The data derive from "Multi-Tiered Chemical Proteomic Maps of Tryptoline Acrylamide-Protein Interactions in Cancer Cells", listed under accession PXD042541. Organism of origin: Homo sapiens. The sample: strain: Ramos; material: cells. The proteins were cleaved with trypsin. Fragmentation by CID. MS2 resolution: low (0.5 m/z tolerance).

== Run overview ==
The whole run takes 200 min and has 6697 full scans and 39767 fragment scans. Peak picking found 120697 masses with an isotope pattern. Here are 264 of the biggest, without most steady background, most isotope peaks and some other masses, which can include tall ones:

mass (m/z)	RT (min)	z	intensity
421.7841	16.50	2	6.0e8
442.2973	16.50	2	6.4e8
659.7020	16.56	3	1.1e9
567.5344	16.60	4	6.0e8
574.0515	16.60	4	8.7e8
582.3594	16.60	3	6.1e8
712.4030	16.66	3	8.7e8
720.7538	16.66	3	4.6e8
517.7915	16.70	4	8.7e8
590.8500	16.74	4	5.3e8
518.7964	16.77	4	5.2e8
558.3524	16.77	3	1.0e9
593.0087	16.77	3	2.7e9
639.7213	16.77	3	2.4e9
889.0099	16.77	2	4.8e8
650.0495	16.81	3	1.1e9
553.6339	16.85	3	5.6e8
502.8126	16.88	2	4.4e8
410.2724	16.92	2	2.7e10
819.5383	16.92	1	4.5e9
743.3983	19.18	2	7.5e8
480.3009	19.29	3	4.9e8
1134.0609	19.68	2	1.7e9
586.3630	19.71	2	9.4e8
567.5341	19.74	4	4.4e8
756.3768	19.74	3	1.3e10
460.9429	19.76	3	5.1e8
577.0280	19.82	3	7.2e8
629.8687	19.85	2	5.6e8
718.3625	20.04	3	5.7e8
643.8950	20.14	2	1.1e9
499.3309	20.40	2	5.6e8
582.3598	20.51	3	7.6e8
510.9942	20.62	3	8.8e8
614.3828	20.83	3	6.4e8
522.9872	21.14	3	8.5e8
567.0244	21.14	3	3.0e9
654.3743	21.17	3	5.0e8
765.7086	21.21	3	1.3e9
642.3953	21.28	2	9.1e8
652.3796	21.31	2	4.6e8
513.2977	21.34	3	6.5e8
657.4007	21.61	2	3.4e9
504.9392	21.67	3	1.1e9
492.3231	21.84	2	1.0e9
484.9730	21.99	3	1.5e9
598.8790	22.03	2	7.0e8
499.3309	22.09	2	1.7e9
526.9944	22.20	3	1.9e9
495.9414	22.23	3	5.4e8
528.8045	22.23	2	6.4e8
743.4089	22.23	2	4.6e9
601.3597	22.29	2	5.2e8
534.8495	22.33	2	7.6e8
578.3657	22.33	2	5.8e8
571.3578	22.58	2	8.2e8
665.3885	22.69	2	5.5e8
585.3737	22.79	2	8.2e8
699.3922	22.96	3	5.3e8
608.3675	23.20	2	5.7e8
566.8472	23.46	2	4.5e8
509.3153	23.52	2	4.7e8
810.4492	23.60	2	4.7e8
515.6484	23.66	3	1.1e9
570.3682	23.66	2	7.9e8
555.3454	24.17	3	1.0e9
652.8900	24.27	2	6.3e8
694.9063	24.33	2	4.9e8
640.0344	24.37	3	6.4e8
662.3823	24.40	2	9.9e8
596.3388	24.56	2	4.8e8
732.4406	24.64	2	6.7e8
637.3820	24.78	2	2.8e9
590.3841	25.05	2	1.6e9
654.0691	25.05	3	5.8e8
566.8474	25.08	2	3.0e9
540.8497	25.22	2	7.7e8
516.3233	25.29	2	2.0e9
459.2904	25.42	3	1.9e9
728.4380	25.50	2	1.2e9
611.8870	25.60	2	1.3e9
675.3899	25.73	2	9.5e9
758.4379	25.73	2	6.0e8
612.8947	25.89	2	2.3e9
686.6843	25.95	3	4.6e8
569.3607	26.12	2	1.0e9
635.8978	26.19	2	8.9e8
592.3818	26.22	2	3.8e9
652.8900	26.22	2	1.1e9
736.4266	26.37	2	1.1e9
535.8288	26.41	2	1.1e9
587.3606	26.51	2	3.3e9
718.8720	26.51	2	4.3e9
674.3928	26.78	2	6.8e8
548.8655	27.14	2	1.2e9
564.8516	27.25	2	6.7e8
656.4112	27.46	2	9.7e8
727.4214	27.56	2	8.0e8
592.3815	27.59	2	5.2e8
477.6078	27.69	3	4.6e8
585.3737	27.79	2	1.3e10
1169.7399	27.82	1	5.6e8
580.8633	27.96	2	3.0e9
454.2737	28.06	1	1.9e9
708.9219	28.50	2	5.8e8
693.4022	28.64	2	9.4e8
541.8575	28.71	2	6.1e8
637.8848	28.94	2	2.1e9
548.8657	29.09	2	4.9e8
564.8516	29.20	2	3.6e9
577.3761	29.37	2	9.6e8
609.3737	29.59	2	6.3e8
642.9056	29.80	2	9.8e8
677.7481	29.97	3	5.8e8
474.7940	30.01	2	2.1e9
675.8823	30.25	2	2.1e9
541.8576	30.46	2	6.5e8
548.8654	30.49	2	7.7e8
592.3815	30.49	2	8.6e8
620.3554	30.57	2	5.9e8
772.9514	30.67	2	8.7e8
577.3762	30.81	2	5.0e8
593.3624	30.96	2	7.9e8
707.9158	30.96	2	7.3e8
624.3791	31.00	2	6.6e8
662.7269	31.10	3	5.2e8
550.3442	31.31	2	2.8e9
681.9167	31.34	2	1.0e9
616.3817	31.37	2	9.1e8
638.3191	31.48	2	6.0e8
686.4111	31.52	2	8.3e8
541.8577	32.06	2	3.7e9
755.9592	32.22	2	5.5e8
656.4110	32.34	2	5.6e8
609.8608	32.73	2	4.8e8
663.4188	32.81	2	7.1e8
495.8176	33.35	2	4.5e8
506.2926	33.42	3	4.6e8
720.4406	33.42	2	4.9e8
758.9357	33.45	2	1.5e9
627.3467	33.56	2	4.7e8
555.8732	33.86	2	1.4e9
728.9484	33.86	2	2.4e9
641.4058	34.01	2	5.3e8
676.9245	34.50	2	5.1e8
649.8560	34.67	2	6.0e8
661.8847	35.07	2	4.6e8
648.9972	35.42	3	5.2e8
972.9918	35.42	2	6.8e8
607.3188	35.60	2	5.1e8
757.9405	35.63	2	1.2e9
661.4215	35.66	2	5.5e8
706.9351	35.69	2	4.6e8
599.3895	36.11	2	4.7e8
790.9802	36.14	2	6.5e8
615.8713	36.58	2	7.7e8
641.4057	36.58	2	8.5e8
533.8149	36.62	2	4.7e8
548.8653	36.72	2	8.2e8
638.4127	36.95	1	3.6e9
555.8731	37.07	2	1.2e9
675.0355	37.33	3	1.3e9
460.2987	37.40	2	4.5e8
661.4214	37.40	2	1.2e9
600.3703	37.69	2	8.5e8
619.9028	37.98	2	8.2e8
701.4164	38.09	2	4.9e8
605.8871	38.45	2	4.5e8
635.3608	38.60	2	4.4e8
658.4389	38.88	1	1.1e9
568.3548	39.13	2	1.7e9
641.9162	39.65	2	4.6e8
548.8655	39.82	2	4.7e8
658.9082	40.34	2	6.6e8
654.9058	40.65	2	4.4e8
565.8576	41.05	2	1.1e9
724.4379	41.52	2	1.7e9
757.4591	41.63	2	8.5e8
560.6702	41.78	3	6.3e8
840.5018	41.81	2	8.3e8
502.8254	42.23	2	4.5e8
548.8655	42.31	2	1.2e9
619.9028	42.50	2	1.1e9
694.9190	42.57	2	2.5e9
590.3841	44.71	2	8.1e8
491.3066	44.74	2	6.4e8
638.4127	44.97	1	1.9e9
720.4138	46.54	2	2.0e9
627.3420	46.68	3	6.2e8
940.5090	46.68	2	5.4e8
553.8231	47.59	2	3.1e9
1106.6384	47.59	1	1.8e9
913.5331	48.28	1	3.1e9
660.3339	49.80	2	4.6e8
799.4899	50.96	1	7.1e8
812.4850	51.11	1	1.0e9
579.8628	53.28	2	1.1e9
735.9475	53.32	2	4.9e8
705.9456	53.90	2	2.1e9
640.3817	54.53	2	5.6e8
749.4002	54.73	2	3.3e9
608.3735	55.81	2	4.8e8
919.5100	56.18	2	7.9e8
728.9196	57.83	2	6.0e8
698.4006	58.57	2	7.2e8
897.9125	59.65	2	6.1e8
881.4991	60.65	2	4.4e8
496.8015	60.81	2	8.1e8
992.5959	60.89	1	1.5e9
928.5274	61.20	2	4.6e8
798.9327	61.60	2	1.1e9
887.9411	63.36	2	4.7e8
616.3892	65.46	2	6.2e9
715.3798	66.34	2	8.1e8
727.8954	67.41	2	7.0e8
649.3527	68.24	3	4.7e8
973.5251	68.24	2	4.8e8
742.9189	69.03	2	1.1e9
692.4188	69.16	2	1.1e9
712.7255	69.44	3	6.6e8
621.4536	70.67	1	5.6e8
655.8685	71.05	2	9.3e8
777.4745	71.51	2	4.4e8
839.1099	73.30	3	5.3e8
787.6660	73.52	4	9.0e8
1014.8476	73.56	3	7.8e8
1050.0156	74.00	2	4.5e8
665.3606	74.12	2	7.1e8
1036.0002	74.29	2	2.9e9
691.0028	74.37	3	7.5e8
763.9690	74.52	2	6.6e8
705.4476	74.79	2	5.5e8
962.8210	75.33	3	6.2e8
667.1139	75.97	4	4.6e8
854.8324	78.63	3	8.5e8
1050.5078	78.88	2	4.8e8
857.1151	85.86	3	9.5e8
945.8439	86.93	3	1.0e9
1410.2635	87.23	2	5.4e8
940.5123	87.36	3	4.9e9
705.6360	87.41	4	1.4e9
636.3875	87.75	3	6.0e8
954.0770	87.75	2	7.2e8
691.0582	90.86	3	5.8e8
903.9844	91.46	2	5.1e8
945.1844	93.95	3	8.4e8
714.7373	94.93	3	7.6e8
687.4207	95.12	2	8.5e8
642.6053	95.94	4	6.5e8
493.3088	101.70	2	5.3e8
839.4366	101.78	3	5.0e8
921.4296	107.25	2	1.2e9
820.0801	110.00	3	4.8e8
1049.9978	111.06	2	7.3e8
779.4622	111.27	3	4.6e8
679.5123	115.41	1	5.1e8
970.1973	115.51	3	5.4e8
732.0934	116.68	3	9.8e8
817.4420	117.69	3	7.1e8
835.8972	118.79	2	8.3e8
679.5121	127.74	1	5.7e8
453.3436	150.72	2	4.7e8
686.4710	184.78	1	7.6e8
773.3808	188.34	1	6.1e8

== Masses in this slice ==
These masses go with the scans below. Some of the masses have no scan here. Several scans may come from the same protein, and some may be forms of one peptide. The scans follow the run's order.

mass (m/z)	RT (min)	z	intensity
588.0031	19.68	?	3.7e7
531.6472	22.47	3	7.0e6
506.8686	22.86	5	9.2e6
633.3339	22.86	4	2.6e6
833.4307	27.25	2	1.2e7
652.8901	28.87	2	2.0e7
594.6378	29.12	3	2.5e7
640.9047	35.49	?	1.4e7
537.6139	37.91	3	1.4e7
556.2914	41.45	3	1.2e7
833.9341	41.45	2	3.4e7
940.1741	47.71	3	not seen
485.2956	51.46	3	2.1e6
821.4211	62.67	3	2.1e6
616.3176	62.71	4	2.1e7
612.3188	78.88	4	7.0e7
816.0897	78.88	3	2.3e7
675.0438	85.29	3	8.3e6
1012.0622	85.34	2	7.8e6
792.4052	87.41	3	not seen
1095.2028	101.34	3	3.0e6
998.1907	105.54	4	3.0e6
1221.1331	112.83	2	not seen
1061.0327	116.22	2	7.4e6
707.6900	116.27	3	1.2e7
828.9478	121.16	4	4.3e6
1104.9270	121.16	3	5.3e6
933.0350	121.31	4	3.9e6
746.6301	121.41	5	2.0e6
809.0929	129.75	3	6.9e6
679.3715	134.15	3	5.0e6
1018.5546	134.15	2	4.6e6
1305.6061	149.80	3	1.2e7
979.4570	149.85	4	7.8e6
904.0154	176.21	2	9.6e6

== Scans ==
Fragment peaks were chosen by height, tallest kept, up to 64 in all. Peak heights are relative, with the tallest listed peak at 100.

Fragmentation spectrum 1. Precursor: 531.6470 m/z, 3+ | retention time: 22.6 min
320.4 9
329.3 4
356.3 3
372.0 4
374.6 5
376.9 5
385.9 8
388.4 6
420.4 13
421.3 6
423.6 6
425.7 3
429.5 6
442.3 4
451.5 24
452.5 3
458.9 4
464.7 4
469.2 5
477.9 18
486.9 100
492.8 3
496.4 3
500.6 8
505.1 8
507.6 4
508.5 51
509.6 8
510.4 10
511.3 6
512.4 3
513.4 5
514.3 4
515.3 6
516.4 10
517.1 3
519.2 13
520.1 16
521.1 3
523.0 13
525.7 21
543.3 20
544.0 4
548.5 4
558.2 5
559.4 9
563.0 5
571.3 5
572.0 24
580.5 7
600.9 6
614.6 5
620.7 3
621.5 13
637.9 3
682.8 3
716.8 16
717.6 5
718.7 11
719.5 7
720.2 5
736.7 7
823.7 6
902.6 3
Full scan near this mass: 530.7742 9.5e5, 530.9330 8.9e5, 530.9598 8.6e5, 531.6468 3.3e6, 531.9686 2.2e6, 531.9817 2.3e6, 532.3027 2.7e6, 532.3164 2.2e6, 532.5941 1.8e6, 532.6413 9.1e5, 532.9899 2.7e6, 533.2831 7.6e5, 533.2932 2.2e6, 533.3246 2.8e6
Ranking:
1. [TMTpro]-HGGTLSDLGK[TMTpro] 99%
Explained peaks:
ion	m/z
b7++	486.9
y2+	508.5
y1+	451.5
b9++	572.0
p-H2O+++	525.7
b8++	543.3
b7-H2O++	477.9
y3+	621.5
b6-H2O++	420.4
y7-H2O++	510.4
y2+ M+1	509.6
y4+	736.7
y5+	823.7
b1+	442.3
y1+ M+1	452.5

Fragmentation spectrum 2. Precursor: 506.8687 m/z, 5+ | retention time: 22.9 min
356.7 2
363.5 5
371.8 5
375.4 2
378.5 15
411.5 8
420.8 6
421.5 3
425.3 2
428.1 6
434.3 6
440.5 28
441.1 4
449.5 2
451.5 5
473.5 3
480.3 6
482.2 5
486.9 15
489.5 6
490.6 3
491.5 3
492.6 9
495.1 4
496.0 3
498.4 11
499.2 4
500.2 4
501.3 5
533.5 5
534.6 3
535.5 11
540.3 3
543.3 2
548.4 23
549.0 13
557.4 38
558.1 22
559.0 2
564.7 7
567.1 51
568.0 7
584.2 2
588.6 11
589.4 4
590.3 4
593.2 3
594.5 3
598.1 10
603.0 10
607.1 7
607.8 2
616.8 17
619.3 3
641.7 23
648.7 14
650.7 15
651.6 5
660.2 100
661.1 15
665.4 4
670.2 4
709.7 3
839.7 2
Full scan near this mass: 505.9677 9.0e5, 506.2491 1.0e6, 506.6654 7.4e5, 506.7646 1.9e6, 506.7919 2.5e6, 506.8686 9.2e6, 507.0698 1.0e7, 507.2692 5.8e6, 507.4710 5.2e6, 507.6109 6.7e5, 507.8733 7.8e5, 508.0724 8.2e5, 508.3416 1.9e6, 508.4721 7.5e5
Ranking:
1. [TMTpro]-ALVHDGDTVSVHRPGFYAER 99%
Explained peaks:
ion	m/z
y11++	660.2
y9++	567.1
b8++	557.4
y11+++ or b6-H2O++	440.5
y10++	616.8
b10++ or y11-H2O++	650.7
y8++	498.4
b3+	588.6
y16+++	603.0
b3+ M+1	589.4

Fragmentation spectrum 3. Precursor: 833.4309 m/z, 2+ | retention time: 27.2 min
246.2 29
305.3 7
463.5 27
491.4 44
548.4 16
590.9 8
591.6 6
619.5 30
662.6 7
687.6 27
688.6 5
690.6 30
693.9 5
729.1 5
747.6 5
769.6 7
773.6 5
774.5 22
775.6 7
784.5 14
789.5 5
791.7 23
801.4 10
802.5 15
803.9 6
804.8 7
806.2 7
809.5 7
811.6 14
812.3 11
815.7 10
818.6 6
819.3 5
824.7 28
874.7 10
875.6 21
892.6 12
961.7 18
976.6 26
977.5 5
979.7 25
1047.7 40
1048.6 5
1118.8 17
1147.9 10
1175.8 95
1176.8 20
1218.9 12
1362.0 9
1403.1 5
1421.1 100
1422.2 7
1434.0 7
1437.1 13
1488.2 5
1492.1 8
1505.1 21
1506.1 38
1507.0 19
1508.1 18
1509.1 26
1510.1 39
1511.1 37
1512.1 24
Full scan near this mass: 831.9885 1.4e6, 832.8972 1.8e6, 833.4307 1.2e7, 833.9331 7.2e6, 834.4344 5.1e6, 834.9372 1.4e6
Ranking:
1. [TMTpro]-WGAATTSPAASDAR 99%
Explained peaks:
ion	m/z
b12+	1421.1
y13+	1175.8
b1+	491.4
y11+	1047.7
b4+	690.6
b3+	619.5
y2+	246.2
p-H2O++	824.7
y7+	687.6
a1+	463.5
y10+	976.6
b7+	979.7
b5+	791.7
y8+	774.5
y9+	875.6
y13+ M+1	1176.8
b7-H2O+	961.7
y12+	1118.8
b2+	548.4
b6+	892.6
b10+	1218.9
b6-H2O+	874.7
b9+	1147.9
b12+ M+1	1422.2
y8+ M+1	775.6
a4+	662.6
a3+	591.6
b5-H2O+	773.6
y10+ M+1	977.5
y7+ M+1	688.6
y11+ M+1	1048.6

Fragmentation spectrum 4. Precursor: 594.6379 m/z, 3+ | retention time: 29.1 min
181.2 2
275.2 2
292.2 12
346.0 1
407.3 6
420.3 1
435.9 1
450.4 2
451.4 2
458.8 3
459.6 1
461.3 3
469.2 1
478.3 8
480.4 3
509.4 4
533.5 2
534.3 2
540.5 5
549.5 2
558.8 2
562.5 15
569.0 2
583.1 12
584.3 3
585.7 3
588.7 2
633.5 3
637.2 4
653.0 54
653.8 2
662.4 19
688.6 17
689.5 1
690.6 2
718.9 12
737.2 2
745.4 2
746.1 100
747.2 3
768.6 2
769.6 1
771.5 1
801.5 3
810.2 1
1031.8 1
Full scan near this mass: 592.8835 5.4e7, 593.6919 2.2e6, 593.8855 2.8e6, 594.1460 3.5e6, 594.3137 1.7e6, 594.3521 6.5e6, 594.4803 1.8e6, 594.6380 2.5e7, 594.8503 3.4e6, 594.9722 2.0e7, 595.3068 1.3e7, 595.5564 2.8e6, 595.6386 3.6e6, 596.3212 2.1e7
Ranking:
1. YQDAPAAQFMAHK[TMTpro] 99%
Explained peaks:
ion	m/z
y11++	746.1
y9++	653.0
y10++	688.6
b10++	562.5
b2+	292.2
b4+	478.3
b3+	407.3
y12+++	540.5
b4-NH3+	461.3
b2-NH3+	275.2
y11-H2O++	737.2
a4+	450.4

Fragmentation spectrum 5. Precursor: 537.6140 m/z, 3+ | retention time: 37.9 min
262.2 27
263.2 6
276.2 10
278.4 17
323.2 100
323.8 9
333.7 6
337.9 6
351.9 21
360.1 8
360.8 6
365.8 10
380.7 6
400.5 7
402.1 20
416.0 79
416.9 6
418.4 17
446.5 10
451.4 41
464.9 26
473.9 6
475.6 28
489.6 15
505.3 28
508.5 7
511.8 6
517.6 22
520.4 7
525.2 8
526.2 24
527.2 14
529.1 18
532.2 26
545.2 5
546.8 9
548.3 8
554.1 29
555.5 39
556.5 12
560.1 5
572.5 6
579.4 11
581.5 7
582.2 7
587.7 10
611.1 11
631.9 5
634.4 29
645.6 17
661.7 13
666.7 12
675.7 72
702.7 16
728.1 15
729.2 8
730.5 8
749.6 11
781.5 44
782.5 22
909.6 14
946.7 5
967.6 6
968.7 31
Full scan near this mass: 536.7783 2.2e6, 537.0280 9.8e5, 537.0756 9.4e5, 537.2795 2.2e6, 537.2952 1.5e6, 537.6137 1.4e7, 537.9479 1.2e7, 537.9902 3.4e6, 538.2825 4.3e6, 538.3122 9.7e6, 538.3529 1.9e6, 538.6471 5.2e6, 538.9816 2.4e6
Ranking:
1. [TMTpro]-LHFQFEGGESR 99%
Explained peaks:
ion	m/z
b4++	416.0
b9++	675.7
y7+	781.5
b2+	555.5
y6+	634.4
b6++	554.1
y5+	505.3
y2+	262.2
y7+ M+1	782.5
b3++	351.9
y9++	529.1
b1+	418.4
b2++	278.4
b3+	702.7
b5++	489.6
y8+	909.6
b2+ M+1	556.5
b9-H2O++	666.7
b8++	611.1
y8-H2O++	446.5

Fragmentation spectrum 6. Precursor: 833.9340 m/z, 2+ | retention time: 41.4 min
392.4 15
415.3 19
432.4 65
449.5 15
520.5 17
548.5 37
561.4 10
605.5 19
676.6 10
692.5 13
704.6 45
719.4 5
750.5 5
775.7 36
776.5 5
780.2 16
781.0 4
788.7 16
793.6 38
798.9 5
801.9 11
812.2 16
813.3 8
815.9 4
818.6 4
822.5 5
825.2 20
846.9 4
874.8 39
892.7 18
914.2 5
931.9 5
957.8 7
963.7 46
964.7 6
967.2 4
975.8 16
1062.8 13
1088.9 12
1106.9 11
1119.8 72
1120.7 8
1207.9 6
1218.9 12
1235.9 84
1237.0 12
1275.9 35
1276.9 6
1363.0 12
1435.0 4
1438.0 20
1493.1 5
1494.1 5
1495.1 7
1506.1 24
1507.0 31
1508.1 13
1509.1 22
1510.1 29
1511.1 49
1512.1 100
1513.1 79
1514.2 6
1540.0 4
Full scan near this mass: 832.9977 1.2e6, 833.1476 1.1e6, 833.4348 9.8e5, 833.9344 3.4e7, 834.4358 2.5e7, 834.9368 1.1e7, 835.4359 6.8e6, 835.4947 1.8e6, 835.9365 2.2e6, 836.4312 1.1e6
Ranking:
1. [TMTpro]-SGVGVAVTMEPC[Carbamidomethyl]R 99%
Explained peaks:
ion	m/z
b10+	1235.9
y10+	1119.8
y3+	432.4
y8+	963.7
b5+	704.6
b7+	874.8
y6+	793.6
b3+	548.5
b6+	775.7
y12+	1275.9
p-H2O++	825.2
y3-NH3+	415.3
b4+	605.5
y7+	892.7
a3+	520.5
b8+	975.8
b2+	449.5
b1+	392.4
y5+	692.5
y9+	1062.8
y11+	1218.9
b10+ M+1	1237.0
b9-H2O+	1088.9
b9+	1106.9
a5+	676.6
y4+	561.4
y10+ M+1	1120.7
b8-H2O+	957.8
a10+	1207.9
y12+ M+1	1276.9
y8+ M+1	964.7
b12+	1493.1
b12+ M+1	1494.1

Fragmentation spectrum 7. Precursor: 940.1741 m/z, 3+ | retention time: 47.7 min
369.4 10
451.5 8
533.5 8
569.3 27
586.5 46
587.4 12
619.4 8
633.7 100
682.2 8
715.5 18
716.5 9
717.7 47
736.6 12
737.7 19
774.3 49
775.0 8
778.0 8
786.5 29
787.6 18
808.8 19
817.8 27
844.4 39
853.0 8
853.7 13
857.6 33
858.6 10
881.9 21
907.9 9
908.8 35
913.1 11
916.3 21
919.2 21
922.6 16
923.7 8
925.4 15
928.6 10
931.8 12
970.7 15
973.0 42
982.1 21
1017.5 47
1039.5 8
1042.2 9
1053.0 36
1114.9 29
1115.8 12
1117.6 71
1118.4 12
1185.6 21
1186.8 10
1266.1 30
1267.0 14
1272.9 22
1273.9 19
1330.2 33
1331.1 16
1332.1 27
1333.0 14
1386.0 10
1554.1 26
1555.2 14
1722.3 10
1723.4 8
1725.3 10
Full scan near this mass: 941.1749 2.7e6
Ranking:
1. [TMTpro]-K[TMTpro]PC[Carbamidomethyl]AAEPALSAGSLAAEPAENR 99%
Explained peaks:
ion	m/z
b6++	633.7
b17++	1117.6
b9++	774.3
b15++	1017.5
b8++	717.7
y5+	586.5
b14-H2O++	973.0
b11-H2O++	844.4
b16++	1053.0
y8+	857.6
b20++ or b6+	1266.1
y7+	786.5
y11+	1114.9
b2-NH3+ or b10++	817.8
b5++	569.3
y16+	1554.1
y13+	1272.9
b13-H2O++	916.3
y12+	1185.6
b12++	881.9
b1+	737.7
y13+ M+1	1273.9
y7+ M+1	787.6
y6+	715.5
b13++	925.4
y9+	970.7
y16+ M+1	1555.2
y11+ M+1	1115.8
y5+ M+1	587.4
y19++	913.1
y8+ M+1	858.6
y12+ M+1	1186.8
y14+	1386.0
b1++	369.4
y6+ M+1	716.5
b4++	533.5
b7++	682.2
b11++	853.0
y10-H2O+	1039.5

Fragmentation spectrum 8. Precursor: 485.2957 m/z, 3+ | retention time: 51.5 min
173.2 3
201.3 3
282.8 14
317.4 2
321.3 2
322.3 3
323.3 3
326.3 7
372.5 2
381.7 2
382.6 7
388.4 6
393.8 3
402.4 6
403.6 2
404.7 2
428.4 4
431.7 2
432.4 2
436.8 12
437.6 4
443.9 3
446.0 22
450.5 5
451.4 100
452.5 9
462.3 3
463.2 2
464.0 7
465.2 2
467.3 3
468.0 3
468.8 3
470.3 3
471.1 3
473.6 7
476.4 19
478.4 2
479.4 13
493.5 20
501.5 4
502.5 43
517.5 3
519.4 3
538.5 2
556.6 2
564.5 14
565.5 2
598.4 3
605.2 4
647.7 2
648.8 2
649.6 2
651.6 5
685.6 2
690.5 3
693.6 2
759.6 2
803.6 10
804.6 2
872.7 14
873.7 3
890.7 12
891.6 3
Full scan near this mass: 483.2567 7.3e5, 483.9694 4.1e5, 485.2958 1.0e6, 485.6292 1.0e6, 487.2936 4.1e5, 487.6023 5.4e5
Ranking: unassigned

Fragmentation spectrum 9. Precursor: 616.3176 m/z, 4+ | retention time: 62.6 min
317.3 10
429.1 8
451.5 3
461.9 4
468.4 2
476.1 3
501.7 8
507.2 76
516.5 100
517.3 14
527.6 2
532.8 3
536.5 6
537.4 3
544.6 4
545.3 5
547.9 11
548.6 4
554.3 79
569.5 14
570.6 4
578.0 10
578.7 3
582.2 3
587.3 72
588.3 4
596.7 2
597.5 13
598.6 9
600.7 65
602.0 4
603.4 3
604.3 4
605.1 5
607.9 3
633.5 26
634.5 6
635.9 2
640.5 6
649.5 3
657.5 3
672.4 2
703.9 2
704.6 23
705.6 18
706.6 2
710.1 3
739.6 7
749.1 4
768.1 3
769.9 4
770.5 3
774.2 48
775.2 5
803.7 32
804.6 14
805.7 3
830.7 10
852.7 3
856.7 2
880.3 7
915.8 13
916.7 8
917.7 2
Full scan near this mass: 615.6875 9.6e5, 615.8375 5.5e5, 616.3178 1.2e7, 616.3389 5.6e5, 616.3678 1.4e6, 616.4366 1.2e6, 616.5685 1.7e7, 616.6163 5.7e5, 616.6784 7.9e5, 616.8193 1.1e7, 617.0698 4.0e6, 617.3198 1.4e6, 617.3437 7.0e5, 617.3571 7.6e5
Ranking:
1. [TMTpro]-YEPERDEWHLVAPM[Oxidation]LTR 99%
Explained peaks:
ion	m/z
b9+++	516.5
b10+++	554.3
b11+++	587.3
b9++	774.2
y7+	803.7
y5+	633.5
y6+	704.6
a2+	569.5
y7+ M+1	804.6
b2+	597.5
b12++	915.8
b6++	547.9
y5++	317.3
b10++	830.7
y5+ M+1	634.5
b1+	468.4

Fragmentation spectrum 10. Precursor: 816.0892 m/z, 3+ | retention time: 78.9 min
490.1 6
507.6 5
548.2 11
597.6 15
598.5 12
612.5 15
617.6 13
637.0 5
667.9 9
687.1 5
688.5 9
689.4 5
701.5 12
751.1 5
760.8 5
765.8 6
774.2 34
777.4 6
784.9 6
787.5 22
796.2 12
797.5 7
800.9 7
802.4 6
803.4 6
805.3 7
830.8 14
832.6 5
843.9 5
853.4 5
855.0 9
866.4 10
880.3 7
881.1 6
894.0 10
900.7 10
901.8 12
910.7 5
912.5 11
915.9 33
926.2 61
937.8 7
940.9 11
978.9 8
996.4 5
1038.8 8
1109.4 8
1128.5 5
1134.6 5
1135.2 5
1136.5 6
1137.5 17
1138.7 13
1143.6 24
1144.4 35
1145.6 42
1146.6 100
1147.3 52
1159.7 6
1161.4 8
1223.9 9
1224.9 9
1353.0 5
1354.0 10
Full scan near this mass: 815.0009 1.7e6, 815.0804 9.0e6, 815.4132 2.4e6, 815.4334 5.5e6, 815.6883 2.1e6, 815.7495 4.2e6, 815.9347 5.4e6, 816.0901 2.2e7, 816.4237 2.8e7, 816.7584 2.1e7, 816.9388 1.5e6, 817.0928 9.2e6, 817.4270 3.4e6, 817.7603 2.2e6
Relative to scan 9, the neutral mass is about 16.00 Da lighter. The peaks in common include scan 9's b2+, b6++, b9++, b10++ and b12++. Shifted by that mass: that scan's y5+ to 617.6, y6+ to 688.5, y7+ to 787.5.
Ranking:
1. [TMTpro]-YEPERDEWHLVAPMLTR 99%
Explained peaks:
ion	m/z
b9++	774.2
b12++	915.9
y7+	787.5
y10++ or b7++	612.5
b2+	597.6
b10++	830.8
y5+	617.6
b6++	548.2
y8+	900.7
y6+	688.5
y10+ or b7+	1223.9
b11++	880.3
y11+	1353.0
y6+ M+1	689.4

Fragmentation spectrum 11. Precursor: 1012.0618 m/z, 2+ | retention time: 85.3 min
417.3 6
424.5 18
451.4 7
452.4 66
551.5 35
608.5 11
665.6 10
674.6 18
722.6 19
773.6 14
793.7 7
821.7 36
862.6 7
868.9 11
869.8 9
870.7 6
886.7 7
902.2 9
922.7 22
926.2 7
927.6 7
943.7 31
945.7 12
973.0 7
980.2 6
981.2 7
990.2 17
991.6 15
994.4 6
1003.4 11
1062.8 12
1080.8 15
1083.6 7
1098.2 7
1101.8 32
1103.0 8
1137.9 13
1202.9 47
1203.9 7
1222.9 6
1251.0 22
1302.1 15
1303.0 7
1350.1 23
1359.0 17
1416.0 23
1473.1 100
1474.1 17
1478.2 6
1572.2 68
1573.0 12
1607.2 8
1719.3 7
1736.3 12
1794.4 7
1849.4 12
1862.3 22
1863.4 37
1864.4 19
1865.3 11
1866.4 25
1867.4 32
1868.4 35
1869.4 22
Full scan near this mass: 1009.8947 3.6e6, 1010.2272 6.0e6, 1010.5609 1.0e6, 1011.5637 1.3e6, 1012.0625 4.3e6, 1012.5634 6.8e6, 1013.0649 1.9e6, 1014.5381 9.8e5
Ranking:
1. [TMTpro]-FVGGGVTSAGLVQEEIR 99%
Explained peaks:
ion	m/z
y15+	1473.1
y16+	1572.2
b1+	452.4
y11+	1202.9
b6+	821.7
b2+ or y10++	551.5
y10+	1101.8
y8+	943.7
b12+	1350.1
y14+	1416.0
b7+	922.7
b11+	1251.0
b5+	722.6
a1+	424.5
y5+	674.6
y13+	1359.0
y15+ M+1	1474.1
y12+	1302.1
b9+	1080.8
y6+	773.6
b10+	1137.9
b9-H2O+	1062.8
y16+ M+1	1573.0
b3+	608.5
p-H2O++	1003.4
b4+	665.6
b14+	1607.2
y10+ M+1	1103.0
y7+	886.7
a6+	793.7
y12+ M+1	1303.0
y11+ M+1	1203.9
b13+	1478.2
a11+	1222.9

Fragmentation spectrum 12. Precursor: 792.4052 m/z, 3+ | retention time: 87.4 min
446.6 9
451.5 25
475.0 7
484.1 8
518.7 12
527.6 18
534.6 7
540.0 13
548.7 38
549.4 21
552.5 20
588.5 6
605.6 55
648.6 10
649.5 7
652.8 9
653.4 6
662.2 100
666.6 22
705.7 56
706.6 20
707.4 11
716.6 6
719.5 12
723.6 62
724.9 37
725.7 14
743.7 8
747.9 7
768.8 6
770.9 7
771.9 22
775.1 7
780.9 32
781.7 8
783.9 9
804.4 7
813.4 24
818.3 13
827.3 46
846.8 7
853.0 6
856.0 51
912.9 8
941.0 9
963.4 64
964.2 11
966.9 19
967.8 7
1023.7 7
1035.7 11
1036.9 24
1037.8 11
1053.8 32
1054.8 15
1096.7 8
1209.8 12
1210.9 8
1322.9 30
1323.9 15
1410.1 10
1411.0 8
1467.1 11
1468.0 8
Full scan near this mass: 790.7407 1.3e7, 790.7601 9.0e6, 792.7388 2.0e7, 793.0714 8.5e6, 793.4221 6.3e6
Ranking: no confident match

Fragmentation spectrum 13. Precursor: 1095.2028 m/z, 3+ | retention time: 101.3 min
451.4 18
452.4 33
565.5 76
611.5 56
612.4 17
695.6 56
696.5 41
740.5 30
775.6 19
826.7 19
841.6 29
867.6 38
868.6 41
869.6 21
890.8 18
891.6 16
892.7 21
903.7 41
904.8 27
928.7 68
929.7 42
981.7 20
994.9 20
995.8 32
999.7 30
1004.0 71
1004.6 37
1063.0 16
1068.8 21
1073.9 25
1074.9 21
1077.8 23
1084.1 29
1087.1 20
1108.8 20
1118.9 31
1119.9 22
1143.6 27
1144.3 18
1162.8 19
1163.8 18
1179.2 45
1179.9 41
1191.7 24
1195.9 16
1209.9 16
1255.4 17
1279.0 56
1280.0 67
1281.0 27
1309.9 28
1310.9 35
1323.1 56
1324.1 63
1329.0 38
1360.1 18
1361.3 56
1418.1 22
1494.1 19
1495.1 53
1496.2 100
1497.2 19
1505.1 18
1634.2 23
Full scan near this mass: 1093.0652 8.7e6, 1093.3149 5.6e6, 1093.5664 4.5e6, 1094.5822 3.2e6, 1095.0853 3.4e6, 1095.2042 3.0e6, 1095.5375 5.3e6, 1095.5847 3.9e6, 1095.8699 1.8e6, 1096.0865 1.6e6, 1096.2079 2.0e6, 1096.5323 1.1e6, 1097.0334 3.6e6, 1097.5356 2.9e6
Ranking:
1. [TMTpro]-FLPLQSQC[Carbamidomethyl]PEGAGDAVM[Oxidation]YASTEC[Carbamidomethyl]K[TMTpro] 99%
Explained peaks:
ion	m/z
b2+	565.5
y16++	1004.0
y5+	928.7
y2+	611.5
b8+	1279.0
y5+ M+1	929.7
b5+	903.7
b1+	452.4
b7+	1118.9
y3+	740.5
y6+	999.7
y4+	841.6
y8+	1309.9
b5+ M+1	904.8
b7+ M+1	1119.9
y6-H2O+	981.7
y7+	1162.8
y12++	826.7
b4+	775.6
y22++	1360.1
b10+	1505.1
y14++	890.8
y1+	451.4
y7+ M+1	1163.8
y2+ M+1	612.4
y20++	1255.4

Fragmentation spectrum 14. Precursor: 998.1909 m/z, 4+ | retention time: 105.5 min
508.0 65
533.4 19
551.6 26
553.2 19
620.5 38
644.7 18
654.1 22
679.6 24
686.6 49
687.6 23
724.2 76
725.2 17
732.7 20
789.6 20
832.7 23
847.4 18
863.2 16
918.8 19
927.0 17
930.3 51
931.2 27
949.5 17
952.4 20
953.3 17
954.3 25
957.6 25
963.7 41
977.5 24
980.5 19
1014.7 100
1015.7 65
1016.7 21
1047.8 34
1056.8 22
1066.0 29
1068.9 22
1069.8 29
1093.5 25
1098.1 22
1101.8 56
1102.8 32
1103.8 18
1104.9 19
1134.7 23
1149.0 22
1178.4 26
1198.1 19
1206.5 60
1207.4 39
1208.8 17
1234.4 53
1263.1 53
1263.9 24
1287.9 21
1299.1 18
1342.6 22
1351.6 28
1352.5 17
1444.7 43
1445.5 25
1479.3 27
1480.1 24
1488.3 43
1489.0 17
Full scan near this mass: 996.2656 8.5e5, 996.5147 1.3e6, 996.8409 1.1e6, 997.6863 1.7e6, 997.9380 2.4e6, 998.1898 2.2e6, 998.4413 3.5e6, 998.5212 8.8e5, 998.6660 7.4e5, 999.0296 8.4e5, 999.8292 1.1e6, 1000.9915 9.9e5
Ranking:
1. [TMTpro]-NNSPDGNTDSSALDC[Carbamidomethyl]YN[Deamidated]PMTNQWSPC[Carbamidomethyl]APMSVPR via the M+1 peak 45%
2. [TMTpro]-NNSPDGNTDSSALDC[Carbamidomethyl]YNPMTN[Deamidated]QWSPC[Carbamidomethyl]APMSVPR via the M+1 peak 30%
3. [TMTpro]-NNSPDGNTDSSALDC[Carbamidomethyl]YNPMTNQ[Deamidated]WSPC[Carbamidomethyl]APMSVPR via the M+1 peak 10%
Explained peaks under the best match:
ion	m/z
y9+	1014.7
y9++	508.0
y9+ M+1	1015.7
y20++	1206.5
y10+	1101.8
y21++	1263.1
y16++	930.3
y6+	686.6
b24++	1488.3
b23++	1444.7
b3+	620.5
y10+ M+1	1102.8
b17++	1066.0
b22++	1351.6
b24-H2O++	1479.3
y10++	551.6
y6+ M+1	687.6
b5+	832.7
y19++	1149.0
y11+ or b21++	1287.9
b2+	533.4
b8+	1104.9
y11++	644.7

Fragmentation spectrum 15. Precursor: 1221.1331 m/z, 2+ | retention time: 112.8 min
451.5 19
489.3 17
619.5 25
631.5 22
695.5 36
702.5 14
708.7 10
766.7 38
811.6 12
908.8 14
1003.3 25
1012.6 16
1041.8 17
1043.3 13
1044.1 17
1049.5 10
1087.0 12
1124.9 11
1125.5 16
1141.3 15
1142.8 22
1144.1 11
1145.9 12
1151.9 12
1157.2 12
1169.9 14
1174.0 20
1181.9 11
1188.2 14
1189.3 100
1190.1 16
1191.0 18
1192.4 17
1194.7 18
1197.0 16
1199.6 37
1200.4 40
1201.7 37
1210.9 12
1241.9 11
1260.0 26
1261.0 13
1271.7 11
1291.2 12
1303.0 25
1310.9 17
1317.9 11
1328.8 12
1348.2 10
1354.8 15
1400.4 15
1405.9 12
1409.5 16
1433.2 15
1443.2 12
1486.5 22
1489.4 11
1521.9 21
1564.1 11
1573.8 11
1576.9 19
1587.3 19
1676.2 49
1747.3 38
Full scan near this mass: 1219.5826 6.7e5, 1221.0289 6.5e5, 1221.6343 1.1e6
Ranking:
1. [TMTpro]-YDVETETWTFVAPM[Oxidation]K[TMTpro] 99%
Explained peaks:
ion	m/z
b11+	1676.2
y4+	766.7
y3+	695.5
b7+	1142.8
y1+	451.5
b10+	1576.9
b6+	1041.8
y6+	1012.6
b4+	811.6
b8+	1328.8

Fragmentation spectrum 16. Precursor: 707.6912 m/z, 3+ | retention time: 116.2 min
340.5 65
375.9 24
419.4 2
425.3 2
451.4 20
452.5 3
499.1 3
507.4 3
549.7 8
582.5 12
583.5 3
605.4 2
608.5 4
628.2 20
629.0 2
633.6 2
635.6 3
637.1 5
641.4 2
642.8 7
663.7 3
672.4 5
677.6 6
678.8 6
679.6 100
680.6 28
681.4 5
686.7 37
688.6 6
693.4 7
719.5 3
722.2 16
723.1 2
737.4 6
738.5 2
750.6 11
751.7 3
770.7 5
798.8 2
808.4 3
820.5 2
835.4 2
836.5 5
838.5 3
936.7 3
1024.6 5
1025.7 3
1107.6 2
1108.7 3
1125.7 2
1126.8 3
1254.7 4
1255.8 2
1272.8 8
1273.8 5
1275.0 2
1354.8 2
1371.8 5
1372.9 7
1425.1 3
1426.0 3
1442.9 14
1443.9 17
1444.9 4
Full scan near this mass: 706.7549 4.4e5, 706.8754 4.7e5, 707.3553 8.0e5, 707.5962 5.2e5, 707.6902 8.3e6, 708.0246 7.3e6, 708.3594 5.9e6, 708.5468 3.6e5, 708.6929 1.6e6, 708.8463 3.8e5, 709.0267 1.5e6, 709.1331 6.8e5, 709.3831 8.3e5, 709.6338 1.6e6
Ranking:
1. YDVETETWTFVAPMK[TMTpro] 99%
Explained peaks:
ion	m/z
y3+	679.6
y3++	340.5
b11++	686.7
y3+ M+1	680.6
y4++	375.9
b10-H2O++	628.2
y1+	451.4
b12++	722.2
b12+	1442.9
y2+	582.5
y4+	750.6
b10+	1272.8
y7++	549.7
b6+	737.4
b10+ M+1	1273.8
b10++	637.1
b8+	1024.6
b11+	1371.8
b5+	608.5
b6-H2O+	719.5
y4+ M+1	751.7
b8+ M+1	1025.7
b7+	838.5
y1+ M+1	452.5
b4+	507.4
y2+ M+1	583.5
b6+ M+1	738.5
b9+	1125.7

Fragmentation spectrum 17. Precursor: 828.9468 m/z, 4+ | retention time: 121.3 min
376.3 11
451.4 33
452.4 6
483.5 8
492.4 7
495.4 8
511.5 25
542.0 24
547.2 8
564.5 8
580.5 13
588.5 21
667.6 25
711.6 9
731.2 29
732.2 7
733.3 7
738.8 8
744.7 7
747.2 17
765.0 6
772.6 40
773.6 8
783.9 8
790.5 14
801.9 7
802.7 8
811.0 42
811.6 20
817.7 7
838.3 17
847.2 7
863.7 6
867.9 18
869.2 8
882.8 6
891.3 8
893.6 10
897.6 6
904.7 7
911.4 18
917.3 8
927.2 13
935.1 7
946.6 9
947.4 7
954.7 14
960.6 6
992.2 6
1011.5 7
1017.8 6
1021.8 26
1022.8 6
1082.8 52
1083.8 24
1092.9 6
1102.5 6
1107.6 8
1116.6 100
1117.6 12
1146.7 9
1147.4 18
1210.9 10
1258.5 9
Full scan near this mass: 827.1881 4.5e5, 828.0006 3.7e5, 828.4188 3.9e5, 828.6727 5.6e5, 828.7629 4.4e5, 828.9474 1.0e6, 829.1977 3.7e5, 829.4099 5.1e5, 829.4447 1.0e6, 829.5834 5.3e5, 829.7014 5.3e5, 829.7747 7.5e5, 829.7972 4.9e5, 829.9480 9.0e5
Ranking:
1. [TMTpro]-APDPSPGGVPLEASLC[Carbamidomethyl]PASLAPSGISEK[TMTpro] 99%
Explained peaks:
ion	m/z
y19++	1116.6
b9+	1082.8
y13++	811.0
b5+	772.6
y1+	451.4
y12++	731.2
y7+	1021.8
y7++	511.5
y3+	667.6
b9+ M+1	1083.8
b9++	542.0
b3+	588.5
y14++	867.9
y15++	911.4
b13++	747.2
b15-H2O++	838.3
b14++	790.5
b16++	927.2
y2+	580.5
b1+	376.3
y16++	946.6
b24-H2O++	1258.5
b12++	711.6
b21++	1146.7
b5+ M+1	773.6
b15++	847.2
y1+ M+1	452.4
y7+ M+1	1022.8
y8+	1092.9

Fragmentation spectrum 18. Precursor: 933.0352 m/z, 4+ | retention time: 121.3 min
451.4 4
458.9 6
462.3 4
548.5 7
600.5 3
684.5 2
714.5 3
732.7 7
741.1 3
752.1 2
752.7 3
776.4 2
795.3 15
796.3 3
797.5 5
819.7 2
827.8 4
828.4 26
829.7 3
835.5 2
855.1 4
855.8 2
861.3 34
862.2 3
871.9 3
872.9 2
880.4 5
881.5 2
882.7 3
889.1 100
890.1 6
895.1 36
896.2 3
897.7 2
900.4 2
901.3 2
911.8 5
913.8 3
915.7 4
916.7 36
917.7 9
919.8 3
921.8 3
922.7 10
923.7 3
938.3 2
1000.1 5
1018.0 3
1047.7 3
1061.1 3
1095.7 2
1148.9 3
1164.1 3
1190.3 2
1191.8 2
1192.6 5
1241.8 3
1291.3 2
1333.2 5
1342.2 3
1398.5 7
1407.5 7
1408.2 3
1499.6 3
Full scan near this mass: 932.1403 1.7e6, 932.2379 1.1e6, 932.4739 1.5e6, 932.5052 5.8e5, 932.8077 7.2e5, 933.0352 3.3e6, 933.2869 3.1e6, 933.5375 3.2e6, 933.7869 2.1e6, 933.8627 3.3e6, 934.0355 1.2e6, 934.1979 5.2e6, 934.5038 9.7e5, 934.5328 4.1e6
Ranking:
1. [TMTpro]-ENK[TMTpro]EEELIDK[TMTpro]LEVVTMPSPSPK[TMTpro] 99%
Explained peaks:
ion	m/z
b15-H2O+++	889.1
y6+	916.7
b15+++	895.1
b14+++	861.3
b13+++	828.4
y12++	795.3
y6+ M+1	917.7
y4+	732.7
b16++	1407.5
y1+	451.4
y7+	1047.7
y8+	1148.9
b7++	741.1
b18++	1499.6
y5+	819.7

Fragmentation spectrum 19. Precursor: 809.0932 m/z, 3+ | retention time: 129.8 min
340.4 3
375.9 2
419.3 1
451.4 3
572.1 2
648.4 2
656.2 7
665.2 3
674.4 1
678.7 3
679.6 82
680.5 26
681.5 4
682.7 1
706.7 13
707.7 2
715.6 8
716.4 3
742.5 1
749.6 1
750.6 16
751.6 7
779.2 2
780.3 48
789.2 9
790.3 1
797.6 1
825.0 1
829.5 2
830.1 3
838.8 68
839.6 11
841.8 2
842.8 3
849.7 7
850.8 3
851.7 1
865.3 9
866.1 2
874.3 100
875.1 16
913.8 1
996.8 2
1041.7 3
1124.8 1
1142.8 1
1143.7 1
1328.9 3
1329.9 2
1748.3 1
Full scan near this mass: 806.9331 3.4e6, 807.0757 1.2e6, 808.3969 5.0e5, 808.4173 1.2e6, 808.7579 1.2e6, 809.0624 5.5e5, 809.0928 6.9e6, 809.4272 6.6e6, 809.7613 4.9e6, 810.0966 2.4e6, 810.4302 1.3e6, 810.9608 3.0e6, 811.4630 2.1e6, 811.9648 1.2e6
Compared with scan 16, the neutral mass is about 304.21 Da heavier. Shared peaks include scan 16's y1+, y3+, y3++ and y4+. Moved by the same mass, divided by the ion's charge: that scan's b6+ to 1041.7, b7+ to 1142.8, b8+ to 1328.9, b10++ to 789.2, b11++ to 838.8.
Ranking:
1. [TMTpro]-YDVETETWTFVAPMK[TMTpro] 99%
Explained peaks:
ion	m/z
b12++	874.3
y3+	679.6
b11++	838.8
b10-H2O++	780.3
y3+ M+1	680.5
y4+	750.6
b9-H2O++	706.7
b10++	789.2
b12-H2O++	865.3
b9++	715.6
b8-H2O++	656.2
y4+ M+1	751.6
y5+	849.7
b8++	665.2
y5+ M+1	850.8
b8+	1328.9
b6+	1041.7
y3++	340.4
y1+	451.4
y6+	996.8
b8+ M+1	1329.9
b7+	1142.8

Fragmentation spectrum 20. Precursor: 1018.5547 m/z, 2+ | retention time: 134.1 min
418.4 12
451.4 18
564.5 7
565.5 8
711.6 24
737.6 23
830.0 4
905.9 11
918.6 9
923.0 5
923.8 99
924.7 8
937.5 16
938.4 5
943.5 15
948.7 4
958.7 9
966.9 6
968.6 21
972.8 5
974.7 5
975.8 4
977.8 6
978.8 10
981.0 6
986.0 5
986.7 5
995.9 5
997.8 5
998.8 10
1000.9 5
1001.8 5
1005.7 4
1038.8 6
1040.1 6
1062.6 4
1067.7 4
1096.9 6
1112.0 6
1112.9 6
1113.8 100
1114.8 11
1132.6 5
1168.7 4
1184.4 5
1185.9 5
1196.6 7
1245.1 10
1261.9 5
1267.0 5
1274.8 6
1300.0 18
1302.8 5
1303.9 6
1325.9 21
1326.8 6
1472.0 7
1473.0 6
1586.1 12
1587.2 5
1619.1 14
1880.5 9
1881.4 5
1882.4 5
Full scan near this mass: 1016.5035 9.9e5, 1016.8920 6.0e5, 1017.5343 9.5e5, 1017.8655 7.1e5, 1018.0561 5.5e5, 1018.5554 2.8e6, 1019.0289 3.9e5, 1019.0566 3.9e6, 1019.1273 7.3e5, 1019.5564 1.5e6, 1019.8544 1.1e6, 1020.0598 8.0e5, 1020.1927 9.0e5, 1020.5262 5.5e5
Ranking:
1. [TMTpro]-IFGDNFDPDFIK[TMTpro] 99%
Explained peaks:
ion	m/z
b7+	1113.8
y5+	923.8
y3+	711.6
b4+	737.6
b9+	1325.9
y1+	451.4
y8+	1300.0
y11+	1619.1
b1+	418.4
b11+	1586.1
b7+ M+1	1114.8
y5-H2O+	905.9
b6+	998.8
b2+	565.5
y5+ M+1	924.7
y10+	1472.0
y2+	564.5
y6+	1038.8
b7-NH3+	1096.9
b9+ M+1	1326.8
y7+	1185.9
b11+ M+1	1587.2
y7-NH3+	1168.7

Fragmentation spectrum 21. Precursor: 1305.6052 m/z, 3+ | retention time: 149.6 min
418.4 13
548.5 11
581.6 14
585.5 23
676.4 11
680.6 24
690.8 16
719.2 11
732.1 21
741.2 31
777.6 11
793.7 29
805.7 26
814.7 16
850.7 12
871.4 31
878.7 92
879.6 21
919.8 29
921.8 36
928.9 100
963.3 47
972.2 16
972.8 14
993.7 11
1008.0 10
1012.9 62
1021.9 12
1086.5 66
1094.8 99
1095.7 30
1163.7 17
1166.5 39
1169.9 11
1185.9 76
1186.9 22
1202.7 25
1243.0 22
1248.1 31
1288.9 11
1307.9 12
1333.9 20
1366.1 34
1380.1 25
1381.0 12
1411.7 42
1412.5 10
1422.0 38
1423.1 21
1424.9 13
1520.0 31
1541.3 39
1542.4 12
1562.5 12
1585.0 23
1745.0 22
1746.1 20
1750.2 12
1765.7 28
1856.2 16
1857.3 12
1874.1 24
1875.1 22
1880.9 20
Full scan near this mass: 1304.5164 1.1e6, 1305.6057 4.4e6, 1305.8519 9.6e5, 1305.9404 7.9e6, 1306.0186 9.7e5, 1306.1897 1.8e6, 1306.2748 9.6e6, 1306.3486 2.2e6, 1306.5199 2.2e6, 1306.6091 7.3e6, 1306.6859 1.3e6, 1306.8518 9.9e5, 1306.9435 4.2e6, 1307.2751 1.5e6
Ranking:
1. [TMTpro]-IYVLGGYDGHTFLDSVEC[Carbamidomethyl]YDPDTDTWSEVTR 99%
Explained peaks:
ion	m/z
b14++	928.9
y9+	1094.8
y7+	878.7
b8+	1185.9
b17++	1086.5
b16-H2O++	1012.9
b15-H2O++	963.3
b18++	1166.5
y12+	1422.0
b19++	1248.1
b11++	741.2
b13++	871.4
y9+ M+1	1095.7
b4+	793.7
b3+	680.6
y13+	1585.0
y14+	1745.0
b8+ M+1	1186.9
b9+	1243.0
y12+ M+1	1423.1
y7+ M+1	879.6
y14+ M+1	1746.1
b10++	690.8
b12++	814.7
b14+	1856.2
b15++	972.2
b2+	581.6
b1+	418.4
b16++ or y17-H2O++	1021.9
b5+	850.7
b14+ M+1	1857.3
y8+	993.7
y6+	777.6

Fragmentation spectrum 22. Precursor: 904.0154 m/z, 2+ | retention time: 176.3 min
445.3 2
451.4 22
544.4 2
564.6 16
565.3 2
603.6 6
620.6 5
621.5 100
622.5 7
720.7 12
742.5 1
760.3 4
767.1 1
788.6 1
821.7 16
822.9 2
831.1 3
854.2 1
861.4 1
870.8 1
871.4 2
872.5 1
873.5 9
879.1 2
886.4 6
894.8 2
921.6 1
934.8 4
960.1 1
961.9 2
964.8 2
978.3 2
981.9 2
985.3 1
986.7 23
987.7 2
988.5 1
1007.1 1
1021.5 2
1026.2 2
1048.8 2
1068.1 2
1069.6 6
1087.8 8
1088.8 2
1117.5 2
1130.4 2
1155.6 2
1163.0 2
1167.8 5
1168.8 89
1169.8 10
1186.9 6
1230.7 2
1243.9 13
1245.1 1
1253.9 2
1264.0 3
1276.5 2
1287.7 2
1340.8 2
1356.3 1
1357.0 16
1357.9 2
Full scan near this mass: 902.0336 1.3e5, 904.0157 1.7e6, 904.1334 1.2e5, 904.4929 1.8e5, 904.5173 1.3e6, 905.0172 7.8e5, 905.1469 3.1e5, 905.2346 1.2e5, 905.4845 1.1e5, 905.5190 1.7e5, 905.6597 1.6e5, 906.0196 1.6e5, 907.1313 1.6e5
Ranking:
1. [Acetyl]-MDGVVTDLITVGLK[TMTpro] 99%
Explained peaks:
ion	m/z
y3+	621.5
b11-H2O+	1168.8
b9+	986.7
y1+	451.4
b13+	1357.0
y2+	564.6
y5+	821.7
b12+	1243.9
y4+	720.7
b11-H2O+ M+1	1169.8
b8+	873.5
b10+	1087.8
y3+ M+1	622.5
y3-H2O+	603.6
b11+	1186.9
b10-H2O+	1069.6
y6+	934.8
y9+	1264.0
b5+	544.4
b13+ M+1	1357.9
b9+ M+1	987.7
b10+ M+1	1088.8

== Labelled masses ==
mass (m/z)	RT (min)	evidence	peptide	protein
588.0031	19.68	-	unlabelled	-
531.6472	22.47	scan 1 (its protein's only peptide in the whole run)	[TMTpro]-HGGTLSDLGK[TMTpro]	VMA12 (rests on one peptide)
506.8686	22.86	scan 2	[TMTpro]-ALVHDGDTVSVHRPGFYAER	PIP5K1A
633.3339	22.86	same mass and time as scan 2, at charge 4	[TMTpro]-ALVHDGDTVSVHRPGFYAER	PIP5K1A
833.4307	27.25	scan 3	[TMTpro]-WGAATTSPAASDAR	PARG
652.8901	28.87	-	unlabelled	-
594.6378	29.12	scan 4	YQDAPAAQFMAHK[TMTpro]	KEAP1
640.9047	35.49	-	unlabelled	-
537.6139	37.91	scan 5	[TMTpro]-LHFQFEGGESR	PARG
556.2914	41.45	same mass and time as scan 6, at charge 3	[TMTpro]-SGVGVAVTMEPC[Carbamidomethyl]R	KEAP1
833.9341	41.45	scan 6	[TMTpro]-SGVGVAVTMEPC[Carbamidomethyl]R	KEAP1
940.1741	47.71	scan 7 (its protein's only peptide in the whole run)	[TMTpro]-K[TMTpro]PC[Carbamidomethyl]AAEPALSAGSLAAEPAENR	ZBTB48 (rests on one peptide)
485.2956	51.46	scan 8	unlabelled	-
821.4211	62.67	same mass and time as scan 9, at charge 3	[TMTpro]-YEPERDEWHLVAPM[Oxidation]LTR	KEAP1
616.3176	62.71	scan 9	[TMTpro]-YEPERDEWHLVAPM[Oxidation]LTR	KEAP1
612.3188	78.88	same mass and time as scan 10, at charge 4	[TMTpro]-YEPERDEWHLVAPMLTR	KEAP1
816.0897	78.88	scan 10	[TMTpro]-YEPERDEWHLVAPMLTR	KEAP1
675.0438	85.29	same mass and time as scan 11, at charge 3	[TMTpro]-FVGGGVTSAGLVQEEIR	PARG
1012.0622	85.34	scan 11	[TMTpro]-FVGGGVTSAGLVQEEIR	PARG
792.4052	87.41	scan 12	unlabelled	-
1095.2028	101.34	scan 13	[TMTpro]-FLPLQSQC[Carbamidomethyl]PEGAGDAVM[Oxidation]YASTEC[Carbamidomethyl]K[TMTpro]	KEAP1
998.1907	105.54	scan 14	[TMTpro]-NNSPDGNTDSSALDC[Carbamidomethyl]YN[Deamidated]PMTNQWSPC[Carbamidomethyl]APMSVPR via the M+1 peak (only a guess)	KEAP1, if the peptide is right
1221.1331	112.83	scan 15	[TMTpro]-YDVETETWTFVAPM[Oxidation]K[TMTpro]	KEAP1
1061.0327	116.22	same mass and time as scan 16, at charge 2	YDVETETWTFVAPMK[TMTpro]	KEAP1
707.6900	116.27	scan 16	YDVETETWTFVAPMK[TMTpro]	KEAP1
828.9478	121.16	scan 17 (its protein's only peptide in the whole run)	[TMTpro]-APDPSPGGVPLEASLC[Carbamidomethyl]PASLAPSGISEK[TMTpro]	IL4R (rests on one peptide)
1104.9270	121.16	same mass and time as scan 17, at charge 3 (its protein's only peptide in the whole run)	[TMTpro]-APDPSPGGVPLEASLC[Carbamidomethyl]PASLAPSGISEK[TMTpro]	IL4R (rests on one peptide)
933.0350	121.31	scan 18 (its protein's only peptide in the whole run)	[TMTpro]-ENK[TMTpro]EEELIDK[TMTpro]LEVVTMPSPSPK[TMTpro]	MTFMT (rests on one peptide)
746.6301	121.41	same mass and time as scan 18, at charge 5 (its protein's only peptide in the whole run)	[TMTpro]-ENK[TMTpro]EEELIDK[TMTpro]LEVVTMPSPSPK[TMTpro]	MTFMT (rests on one peptide)
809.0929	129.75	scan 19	[TMTpro]-YDVETETWTFVAPMK[TMTpro]	KEAP1
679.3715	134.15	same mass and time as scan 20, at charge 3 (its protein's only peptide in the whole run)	[TMTpro]-IFGDNFDPDFIK[TMTpro]	SGK3 (rests on one peptide)
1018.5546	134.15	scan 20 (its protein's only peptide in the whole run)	[TMTpro]-IFGDNFDPDFIK[TMTpro]	SGK3 (rests on one peptide)
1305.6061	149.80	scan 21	[TMTpro]-IYVLGGYDGHTFLDSVEC[Carbamidomethyl]YDPDTDTWSEVTR	KEAP1
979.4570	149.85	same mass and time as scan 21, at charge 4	[TMTpro]-IYVLGGYDGHTFLDSVEC[Carbamidomethyl]YDPDTDTWSEVTR	KEAP1
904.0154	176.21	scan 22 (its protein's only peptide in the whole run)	[Acetyl]-MDGVVTDLITVGLK[TMTpro]	PTBP3 (rests on one peptide)

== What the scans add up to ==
- Scans 3, 5 and 11: 3 peptides of Poly(ADP-ribose) glycohydrolase (PARG, Q86W56). These scans cover residues 16-29, 366-376 and 742-758 of its 976 residues.
- Scans 4, 6, 9, 10, 13, 15, 16, 19 and 21: 6 peptides of Kelch-like ECH-associated protein 1 (KEAP1, Q14145). These scans cover residues 16-39, 85-97, 443-459, 537-551, 566-596 and 602-614 of its 624 residues. Scan 14 may belong here too.